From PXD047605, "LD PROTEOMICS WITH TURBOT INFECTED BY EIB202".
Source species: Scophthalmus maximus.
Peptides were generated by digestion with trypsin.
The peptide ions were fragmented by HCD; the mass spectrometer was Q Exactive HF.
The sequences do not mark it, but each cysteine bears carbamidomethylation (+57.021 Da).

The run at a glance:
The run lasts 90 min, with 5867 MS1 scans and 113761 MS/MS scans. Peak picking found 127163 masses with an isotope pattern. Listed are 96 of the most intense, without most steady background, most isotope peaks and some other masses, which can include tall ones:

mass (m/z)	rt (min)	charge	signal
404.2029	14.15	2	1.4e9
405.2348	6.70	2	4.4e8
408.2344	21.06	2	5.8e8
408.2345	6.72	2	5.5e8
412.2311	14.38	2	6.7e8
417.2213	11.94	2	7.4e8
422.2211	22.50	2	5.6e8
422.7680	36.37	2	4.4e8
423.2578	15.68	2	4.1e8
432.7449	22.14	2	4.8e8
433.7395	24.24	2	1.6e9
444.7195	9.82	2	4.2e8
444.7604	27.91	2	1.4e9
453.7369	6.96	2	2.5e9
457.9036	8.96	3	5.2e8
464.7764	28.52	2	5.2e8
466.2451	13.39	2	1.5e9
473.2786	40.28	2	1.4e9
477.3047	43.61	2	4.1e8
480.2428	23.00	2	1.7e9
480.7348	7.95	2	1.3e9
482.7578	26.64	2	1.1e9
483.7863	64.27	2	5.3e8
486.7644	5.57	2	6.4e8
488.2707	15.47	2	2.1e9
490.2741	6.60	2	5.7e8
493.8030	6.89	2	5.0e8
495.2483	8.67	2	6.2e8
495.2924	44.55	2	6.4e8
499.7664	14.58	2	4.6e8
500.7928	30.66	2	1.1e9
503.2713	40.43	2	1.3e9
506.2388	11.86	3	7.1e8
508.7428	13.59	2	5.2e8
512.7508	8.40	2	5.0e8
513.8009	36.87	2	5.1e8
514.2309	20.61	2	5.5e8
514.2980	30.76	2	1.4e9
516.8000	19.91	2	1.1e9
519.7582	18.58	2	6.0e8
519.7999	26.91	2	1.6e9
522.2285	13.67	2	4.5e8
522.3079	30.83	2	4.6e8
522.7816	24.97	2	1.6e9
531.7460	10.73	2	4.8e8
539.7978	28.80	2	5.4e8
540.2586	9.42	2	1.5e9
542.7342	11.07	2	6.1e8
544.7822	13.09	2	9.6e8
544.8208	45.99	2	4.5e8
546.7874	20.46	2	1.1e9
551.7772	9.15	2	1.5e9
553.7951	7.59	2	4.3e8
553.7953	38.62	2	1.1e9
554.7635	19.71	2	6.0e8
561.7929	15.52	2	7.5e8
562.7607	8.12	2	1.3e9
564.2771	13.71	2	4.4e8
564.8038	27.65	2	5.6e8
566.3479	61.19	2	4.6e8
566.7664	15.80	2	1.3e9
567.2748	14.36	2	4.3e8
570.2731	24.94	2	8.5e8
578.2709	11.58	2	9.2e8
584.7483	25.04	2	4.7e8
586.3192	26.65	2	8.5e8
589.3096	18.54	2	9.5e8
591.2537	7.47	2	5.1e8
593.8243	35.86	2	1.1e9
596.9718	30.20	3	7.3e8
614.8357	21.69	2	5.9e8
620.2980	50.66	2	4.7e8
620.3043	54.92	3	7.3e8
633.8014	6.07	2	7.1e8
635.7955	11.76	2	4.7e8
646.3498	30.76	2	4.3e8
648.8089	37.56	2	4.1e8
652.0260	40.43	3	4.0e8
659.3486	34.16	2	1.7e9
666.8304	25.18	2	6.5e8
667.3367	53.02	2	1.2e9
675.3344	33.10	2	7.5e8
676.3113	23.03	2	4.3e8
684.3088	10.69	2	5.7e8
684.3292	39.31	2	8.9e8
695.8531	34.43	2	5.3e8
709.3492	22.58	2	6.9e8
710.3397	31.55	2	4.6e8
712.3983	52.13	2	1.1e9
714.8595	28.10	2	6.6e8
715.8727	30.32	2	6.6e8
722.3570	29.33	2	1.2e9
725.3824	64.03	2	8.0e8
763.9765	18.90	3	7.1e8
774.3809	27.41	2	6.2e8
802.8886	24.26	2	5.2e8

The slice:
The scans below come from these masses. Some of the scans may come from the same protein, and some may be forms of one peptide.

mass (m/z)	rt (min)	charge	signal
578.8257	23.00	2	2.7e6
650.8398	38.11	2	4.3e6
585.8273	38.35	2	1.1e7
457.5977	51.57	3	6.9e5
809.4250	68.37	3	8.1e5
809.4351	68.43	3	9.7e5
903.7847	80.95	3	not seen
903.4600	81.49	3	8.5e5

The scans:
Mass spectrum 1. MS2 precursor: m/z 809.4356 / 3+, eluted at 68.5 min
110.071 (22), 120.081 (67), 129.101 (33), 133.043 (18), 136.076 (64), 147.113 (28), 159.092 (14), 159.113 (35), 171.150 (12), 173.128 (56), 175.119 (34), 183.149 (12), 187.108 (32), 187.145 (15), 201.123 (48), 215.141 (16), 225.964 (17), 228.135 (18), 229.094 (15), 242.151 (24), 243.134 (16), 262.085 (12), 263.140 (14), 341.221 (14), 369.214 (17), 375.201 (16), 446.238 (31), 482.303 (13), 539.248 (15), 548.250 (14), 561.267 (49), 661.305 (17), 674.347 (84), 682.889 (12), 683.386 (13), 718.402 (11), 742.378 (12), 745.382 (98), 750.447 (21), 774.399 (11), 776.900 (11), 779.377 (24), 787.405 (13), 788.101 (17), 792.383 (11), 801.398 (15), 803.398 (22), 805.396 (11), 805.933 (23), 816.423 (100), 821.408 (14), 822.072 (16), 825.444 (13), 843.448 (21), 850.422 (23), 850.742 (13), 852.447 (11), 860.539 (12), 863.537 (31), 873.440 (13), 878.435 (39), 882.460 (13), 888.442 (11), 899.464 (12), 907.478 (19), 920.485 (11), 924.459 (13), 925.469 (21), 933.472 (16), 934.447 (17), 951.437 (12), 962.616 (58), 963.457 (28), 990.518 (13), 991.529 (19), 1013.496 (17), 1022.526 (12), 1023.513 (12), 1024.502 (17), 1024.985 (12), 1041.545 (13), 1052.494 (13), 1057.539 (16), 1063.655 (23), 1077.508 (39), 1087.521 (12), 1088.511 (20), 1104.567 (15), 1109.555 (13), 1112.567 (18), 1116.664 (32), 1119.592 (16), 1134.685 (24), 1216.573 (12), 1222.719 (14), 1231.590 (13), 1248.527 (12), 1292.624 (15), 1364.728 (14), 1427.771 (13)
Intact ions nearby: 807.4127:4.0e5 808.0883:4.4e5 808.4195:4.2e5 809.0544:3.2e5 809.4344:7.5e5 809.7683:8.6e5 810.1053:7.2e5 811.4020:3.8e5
Assigned peaks: y1 = 175.12; y3 = 375.20; y4 = 446.24; y5 = 561.27; y6 = 674.35; y7 = 745.38; y8 = 816.42; y9 = 963.46; y10 = 1077.51; y10^2 = 539.25; b2 = 187.11; b7 = 750.45; b8 = 863.54; b9 = 962.62; b10 = 1063.66; b11 = 1134.69; b15^2 = 805.93; y9-CH4SO = 899.46; y10-CH4SO = 1013.50; b4-H2O = 369.21; b5-H2O = 482.30; b11-H2O = 1116.66; a2 = 159.11; parent-CH4SO^3 = 788.10; imm. H = 110.07
Candidates: {"SVISLIHLVTASQNM(ox)AALDAAER": "highly likely, 90%"}

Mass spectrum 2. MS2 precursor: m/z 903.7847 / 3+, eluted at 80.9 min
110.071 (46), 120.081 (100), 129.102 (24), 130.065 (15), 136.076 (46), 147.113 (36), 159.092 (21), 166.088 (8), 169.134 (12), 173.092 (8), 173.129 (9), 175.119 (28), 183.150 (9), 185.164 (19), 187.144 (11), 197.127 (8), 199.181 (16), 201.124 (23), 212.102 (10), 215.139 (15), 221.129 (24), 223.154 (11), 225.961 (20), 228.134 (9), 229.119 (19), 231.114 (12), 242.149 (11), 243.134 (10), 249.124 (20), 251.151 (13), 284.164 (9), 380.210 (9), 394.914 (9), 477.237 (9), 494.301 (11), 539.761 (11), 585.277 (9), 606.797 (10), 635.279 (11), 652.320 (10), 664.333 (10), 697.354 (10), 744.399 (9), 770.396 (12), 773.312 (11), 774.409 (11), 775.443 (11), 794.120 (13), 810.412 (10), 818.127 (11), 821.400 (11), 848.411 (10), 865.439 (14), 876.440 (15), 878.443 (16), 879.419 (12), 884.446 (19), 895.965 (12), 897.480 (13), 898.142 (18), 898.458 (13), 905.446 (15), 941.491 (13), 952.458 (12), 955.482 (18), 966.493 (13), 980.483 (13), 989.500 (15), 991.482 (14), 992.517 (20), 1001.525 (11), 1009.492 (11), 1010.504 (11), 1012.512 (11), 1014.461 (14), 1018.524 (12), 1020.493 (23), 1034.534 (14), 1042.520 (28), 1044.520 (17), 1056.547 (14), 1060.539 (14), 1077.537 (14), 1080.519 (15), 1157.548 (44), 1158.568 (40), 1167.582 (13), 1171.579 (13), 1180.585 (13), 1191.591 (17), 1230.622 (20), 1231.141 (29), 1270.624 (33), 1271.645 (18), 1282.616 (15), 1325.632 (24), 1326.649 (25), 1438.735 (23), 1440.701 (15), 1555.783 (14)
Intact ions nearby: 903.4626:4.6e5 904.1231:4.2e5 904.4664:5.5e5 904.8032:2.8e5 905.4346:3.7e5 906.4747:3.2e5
Assigned peaks: y1 = 147.11; y4 = 494.30; y6 = 770.40; y7 = 884.45; y8 = 955.48; y9 = 1042.52; y10 = 1157.55; y11 = 1270.62; y14 = 1555.78; y18^2 = 1009.49; y22^2 = 1230.62; b2 = 249.12; b4 = 477.24; b12 = 1325.63; b13 = 1438.74; y1-H2O = 129.10; b2-H2O = 231.11; b7-H2O = 810.41; a2 = 221.13; imm. H = 110.07; imm. F = 120.08
Candidates: {"FTLDLTHPVEDGILDSANFESFLK at M+1": "almost certain, 99%"}

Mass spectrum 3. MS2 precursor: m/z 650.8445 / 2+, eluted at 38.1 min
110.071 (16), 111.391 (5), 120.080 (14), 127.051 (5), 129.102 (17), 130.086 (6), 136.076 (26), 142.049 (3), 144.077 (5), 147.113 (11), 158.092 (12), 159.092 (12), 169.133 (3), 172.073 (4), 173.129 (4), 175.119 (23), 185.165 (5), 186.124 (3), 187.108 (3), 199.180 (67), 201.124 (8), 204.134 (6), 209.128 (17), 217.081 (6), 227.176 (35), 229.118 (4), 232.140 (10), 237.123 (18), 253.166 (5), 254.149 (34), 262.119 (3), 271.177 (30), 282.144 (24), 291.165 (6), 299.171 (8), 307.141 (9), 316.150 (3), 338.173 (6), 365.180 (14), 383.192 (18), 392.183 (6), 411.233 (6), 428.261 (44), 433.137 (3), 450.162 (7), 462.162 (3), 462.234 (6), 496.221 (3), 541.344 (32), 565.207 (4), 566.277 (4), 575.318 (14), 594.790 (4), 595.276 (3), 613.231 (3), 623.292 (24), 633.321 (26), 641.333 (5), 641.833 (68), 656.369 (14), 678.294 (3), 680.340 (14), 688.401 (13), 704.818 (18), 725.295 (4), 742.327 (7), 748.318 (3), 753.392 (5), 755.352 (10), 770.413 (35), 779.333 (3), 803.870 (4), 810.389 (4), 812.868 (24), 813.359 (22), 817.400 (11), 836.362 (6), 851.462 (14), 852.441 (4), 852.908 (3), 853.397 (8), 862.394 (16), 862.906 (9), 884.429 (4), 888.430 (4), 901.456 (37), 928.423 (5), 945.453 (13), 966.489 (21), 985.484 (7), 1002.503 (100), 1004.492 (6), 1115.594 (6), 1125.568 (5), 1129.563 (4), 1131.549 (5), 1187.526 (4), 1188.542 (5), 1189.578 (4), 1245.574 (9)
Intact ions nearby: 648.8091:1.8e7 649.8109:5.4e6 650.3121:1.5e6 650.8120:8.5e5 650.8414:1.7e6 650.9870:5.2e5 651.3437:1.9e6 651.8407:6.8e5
Assigned peaks: none
Candidates: unknown
Seems to contain ions of: IIVDTYGGWGAHGGGAFSGK, charge 3, m/z 650.66; its peaks: y1 = 147.11; y2 = 204.13; b2 = 227.18; y3 = 291.17; y8 = 680.34; y9 = 817.40; y10 = 888.43; y11 = 945.45; y14 = 1245.57

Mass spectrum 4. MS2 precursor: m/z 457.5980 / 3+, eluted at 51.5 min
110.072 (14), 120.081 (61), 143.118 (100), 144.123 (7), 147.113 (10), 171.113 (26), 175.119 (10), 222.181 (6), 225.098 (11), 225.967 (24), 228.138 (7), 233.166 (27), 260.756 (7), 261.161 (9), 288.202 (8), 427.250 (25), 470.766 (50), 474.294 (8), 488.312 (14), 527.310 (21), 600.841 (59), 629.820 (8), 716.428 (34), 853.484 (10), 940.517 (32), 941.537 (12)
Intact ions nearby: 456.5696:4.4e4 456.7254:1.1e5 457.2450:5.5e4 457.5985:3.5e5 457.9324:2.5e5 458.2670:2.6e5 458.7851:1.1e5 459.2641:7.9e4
Assigned peaks: y1 = 175.12; y2 = 288.20; y4 = 488.31; y6 = 716.43; y7 = 853.48; y7^2 = 427.25; y8 = 940.52; y8^2 = 470.77; y9^2 = 527.31; y10^2 = 600.84; b2 = 171.11; a2 = 143.12; internal SH = 225.10; internal FL-CO = 233.17; internal FL = 261.16; imm. H = 110.07; imm. F = 120.08; a2 isotope = 144.12
Candidates: {"AVFLSHDLSLLR": "almost certain, 99%"}

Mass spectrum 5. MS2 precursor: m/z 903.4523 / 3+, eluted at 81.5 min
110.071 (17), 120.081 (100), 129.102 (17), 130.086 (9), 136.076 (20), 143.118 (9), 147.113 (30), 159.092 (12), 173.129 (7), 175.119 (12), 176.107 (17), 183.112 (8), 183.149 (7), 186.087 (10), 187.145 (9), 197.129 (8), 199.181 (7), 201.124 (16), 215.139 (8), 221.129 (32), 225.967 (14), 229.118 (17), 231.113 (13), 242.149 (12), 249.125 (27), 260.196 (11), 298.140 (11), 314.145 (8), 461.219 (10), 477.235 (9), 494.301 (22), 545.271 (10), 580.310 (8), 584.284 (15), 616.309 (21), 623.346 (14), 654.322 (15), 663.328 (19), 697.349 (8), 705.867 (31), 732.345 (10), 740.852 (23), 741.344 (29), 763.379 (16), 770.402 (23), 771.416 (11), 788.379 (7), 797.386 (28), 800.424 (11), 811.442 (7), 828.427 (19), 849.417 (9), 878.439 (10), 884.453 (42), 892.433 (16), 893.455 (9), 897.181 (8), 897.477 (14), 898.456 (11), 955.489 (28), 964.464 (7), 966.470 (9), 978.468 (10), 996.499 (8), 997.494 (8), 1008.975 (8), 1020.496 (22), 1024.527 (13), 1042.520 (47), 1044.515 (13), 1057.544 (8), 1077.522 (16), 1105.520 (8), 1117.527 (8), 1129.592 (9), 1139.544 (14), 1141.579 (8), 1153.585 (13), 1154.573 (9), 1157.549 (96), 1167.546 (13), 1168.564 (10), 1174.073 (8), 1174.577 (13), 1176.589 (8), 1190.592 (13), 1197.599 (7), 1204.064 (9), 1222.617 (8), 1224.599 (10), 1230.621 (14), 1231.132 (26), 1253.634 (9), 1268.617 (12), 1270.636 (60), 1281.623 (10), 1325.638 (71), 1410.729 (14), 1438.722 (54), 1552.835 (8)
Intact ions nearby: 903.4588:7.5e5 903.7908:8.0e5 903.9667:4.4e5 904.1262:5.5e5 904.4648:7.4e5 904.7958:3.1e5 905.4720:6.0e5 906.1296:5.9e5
Assigned peaks: y1 = 147.11; y2 = 260.20; y4 = 494.30; y5 = 623.35; y6 = 770.40; y7 = 884.45; y8 = 955.49; y9 = 1042.52; y10 = 1157.55; y11 = 1270.64; y16^2 = 892.43; y21^2 = 1174.07; y22^2 = 1230.62; b2 = 249.13; b4 = 477.24; b7 = 828.43; b10 = 1153.59; b11 = 1268.62; b12 = 1325.64; b12^2 = 663.33; b13 = 1438.72; b23^2 = 1281.62; y1-H2O = 129.10; y1-NH3 = 130.09; y10-H2O = 1139.54; b2-H2O = 231.11; b12-H2O^2 = 654.32; a2 = 221.13; a13 = 1410.73; internal AN = 186.09; internal TL-CO = 187.15; internal PV = 197.13; internal LD-CO = 201.12; internal TL = 215.14; internal LD = 229.12; imm. H = 110.07; imm. F = 120.08; y21^2 isotope = 1174.58; y22^2 isotope = 1231.13
Candidates: {"FTLDLTHPVEDGILDSANFESFLK": "almost certain, 99%"}

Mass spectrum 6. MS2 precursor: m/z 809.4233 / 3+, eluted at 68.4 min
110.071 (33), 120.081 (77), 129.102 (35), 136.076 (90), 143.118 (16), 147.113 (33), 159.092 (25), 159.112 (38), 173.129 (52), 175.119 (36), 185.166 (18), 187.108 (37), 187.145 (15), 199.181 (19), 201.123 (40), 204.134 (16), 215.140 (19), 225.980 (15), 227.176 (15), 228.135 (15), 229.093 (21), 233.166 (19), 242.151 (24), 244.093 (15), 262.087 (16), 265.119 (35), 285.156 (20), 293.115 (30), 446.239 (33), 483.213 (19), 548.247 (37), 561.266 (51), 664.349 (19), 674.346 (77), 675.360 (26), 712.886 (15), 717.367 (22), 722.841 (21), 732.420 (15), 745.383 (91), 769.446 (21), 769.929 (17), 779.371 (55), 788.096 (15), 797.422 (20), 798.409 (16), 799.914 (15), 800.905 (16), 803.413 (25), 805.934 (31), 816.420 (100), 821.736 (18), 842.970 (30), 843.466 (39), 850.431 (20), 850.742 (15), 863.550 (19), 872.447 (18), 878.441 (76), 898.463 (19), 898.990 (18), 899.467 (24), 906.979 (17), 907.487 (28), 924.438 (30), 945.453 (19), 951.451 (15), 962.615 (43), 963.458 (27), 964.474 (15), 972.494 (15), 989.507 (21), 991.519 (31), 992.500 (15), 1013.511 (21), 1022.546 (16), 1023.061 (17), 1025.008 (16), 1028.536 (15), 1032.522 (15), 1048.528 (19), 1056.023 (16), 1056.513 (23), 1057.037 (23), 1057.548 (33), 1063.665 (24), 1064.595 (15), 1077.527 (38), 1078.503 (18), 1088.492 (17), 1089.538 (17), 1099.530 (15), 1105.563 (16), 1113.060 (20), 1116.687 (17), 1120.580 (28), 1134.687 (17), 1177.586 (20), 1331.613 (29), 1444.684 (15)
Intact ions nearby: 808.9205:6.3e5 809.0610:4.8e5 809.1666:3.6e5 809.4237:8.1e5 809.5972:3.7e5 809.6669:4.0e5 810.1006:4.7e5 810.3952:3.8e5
Same precursor as scan 1 and at about the same time. Recurring here: that scan's b15^2, y1, y4, y5, y6, y7, y8 and y9.
Assigned peaks: y1 = 175.12; y4 = 446.24; y5 = 561.27; y6 = 674.35; y7 = 745.38; y8 = 816.42; y9 = 963.46; y21^2 = 1120.58; b2 = 187.11; b8 = 863.55; b9 = 962.62; b10 = 1063.67; b11 = 1134.69; b14^2 = 732.42; b15^2 = 805.93; y8-H2O = 798.41; y9-CH4SO = 899.47; y9-H2O = 945.45; b11-H2O = 1116.69; b15-NH3^2 = 797.42; a2 = 159.11; parent-CH4SO^3 = 788.10; parent-H2O^3 = 803.41; imm. H = 110.07
Candidates: {"SVISLIHLVTASQNM(ox)AALDAAER": "highly likely, 90%"}

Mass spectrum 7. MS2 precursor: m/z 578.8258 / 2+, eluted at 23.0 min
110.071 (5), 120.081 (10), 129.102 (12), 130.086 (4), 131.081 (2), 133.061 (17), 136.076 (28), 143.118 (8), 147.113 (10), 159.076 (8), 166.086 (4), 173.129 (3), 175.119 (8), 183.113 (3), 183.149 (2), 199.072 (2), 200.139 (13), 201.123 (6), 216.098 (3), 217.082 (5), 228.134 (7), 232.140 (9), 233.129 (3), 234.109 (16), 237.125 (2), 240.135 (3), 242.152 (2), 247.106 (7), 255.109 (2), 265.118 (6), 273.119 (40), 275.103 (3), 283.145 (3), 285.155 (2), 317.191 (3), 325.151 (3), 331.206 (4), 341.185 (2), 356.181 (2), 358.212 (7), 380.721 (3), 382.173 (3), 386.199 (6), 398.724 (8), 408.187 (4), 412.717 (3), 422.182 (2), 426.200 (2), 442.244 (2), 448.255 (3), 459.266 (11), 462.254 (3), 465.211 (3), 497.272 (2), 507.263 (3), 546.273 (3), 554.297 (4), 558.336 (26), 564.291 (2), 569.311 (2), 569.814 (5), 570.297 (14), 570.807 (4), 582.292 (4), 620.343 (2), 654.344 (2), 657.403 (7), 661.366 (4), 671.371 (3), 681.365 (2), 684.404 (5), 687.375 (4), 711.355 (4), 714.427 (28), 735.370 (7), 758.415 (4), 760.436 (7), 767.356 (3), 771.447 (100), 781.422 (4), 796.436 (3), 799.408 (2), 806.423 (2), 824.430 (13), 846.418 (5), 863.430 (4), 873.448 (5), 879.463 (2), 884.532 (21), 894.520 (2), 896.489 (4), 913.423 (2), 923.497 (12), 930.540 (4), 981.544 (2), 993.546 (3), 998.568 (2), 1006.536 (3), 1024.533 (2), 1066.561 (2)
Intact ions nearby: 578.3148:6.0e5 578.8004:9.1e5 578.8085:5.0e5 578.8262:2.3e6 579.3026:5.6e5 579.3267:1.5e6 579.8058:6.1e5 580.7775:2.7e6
Assigned peaks: y1 = 175.12; y2 = 232.14; y3 = 331.21; y4 = 459.27; y5 = 558.34; y6 = 657.40; y7 = 714.43; y8 = 771.45; y9 = 884.53; y10 = 998.57; b2 = 159.08; b3 = 273.12; b4 = 386.20; y4-NH3 = 442.24; y10-NH3 = 981.54; b3-H2O = 255.11; b5-NH3 = 426.20; b7-NH3 = 582.29; b8-NH3 = 681.37; a2 = 131.08; parent-H2O^2 = 569.81; internal NL-CO = 200.14; internal NL = 228.13; internal GNL = 285.16
Candidates: {"TGNLGGVVQVGR": "almost certain, 99%"}

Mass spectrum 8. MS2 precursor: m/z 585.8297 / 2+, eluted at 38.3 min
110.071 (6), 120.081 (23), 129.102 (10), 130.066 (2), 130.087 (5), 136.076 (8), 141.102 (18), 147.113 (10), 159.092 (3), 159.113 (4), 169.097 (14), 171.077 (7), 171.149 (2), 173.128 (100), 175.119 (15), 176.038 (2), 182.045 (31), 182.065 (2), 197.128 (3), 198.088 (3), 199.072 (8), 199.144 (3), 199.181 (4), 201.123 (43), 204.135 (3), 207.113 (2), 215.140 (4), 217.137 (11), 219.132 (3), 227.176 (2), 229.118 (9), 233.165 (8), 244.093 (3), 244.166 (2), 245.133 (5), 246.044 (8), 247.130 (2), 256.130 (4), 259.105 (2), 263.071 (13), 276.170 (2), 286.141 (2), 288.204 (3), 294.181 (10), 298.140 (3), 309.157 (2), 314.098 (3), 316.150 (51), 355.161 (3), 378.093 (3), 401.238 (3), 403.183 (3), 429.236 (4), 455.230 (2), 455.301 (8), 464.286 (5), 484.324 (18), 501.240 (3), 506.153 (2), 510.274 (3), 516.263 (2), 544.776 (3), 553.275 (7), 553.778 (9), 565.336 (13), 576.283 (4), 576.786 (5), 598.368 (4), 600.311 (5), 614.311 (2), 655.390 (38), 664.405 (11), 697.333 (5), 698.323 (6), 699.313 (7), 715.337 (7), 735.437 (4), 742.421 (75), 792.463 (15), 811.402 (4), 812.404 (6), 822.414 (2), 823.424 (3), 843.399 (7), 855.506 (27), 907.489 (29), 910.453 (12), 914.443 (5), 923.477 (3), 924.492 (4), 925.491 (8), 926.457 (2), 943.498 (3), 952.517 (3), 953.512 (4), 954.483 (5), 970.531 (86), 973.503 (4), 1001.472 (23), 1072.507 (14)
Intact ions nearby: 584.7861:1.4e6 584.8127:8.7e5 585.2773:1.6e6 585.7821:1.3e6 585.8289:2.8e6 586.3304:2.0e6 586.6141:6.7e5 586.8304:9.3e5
Assigned peaks: y1 = 175.12; y2 = 288.20; y4 = 484.32; y5 = 598.37; y6 = 655.39; y7 = 742.42; y8 = 855.51; y9 = 970.53; b2 = 201.12; b3 = 316.15; b4 = 429.24; b5 = 516.26; y9-H2O = 952.52; y9-NH3 = 953.51; b3-H2O = 298.14; a2 = 173.13; a4 = 401.24; internal PV = 197.13; internal ID = 229.12; internal SGN = 259.11
Candidates: {"SIDLSGNPVLR": "almost certain, 99%"}
Likely also present: DM(ox)DGAVTGLFK, charge 2, m/z 585.28; its peaks: y1 = 147.11; b2 = 263.07; y2 = 294.18; y4 = 464.29; b5 = 506.15; y5 = 565.34; y6 = 664.41; y7 = 735.44; y8 = 792.46; y9 = 907.49

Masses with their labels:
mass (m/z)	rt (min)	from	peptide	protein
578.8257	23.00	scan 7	TGNLGGVVQVGR	Large ribosomal subunit protein eL22 (A0A6A4S7R2)
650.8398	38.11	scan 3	unlabelled	-
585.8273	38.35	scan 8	SIDLSGNPVLR	non-specific serine/threonine protein kinase (A0A6A4SQ28)
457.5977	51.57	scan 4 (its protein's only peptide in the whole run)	AVFLSHDLSLLR	XK-related protein (A0A6A4RVY3) (rests on one peptide)
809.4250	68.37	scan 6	SVISLIHLVTASQNM(ox)AALDAAER	non-specific serine/threonine protein kinase (A0A6A4SQ28)
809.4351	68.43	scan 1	SVISLIHLVTASQNM(ox)AALDAAER	non-specific serine/threonine protein kinase (A0A6A4SQ28)
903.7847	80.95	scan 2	FTLDLTHPVEDGILDSANFESFLK at M+1	Large ribosomal subunit protein eL22 (A0A6A4S7R2)
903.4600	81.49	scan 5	FTLDLTHPVEDGILDSANFESFLK	Large ribosomal subunit protein eL22 (A0A6A4S7R2)

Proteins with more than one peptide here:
- Scans 1, 6 and 8: 2 peptides of non-specific serine/threonine protein kinase (F2P81_015451, A0A6A4SQ28). These scans cover residues 1715-1725 and 1776-1798 of its 1828 residues.
- Scans 2, 5 and 7: 2 peptides of Large ribosomal subunit protein eL22 (F2P81_019666, A0A6A4S7R2). These scans cover residues 58-81 and 90-101 of its 164 residues.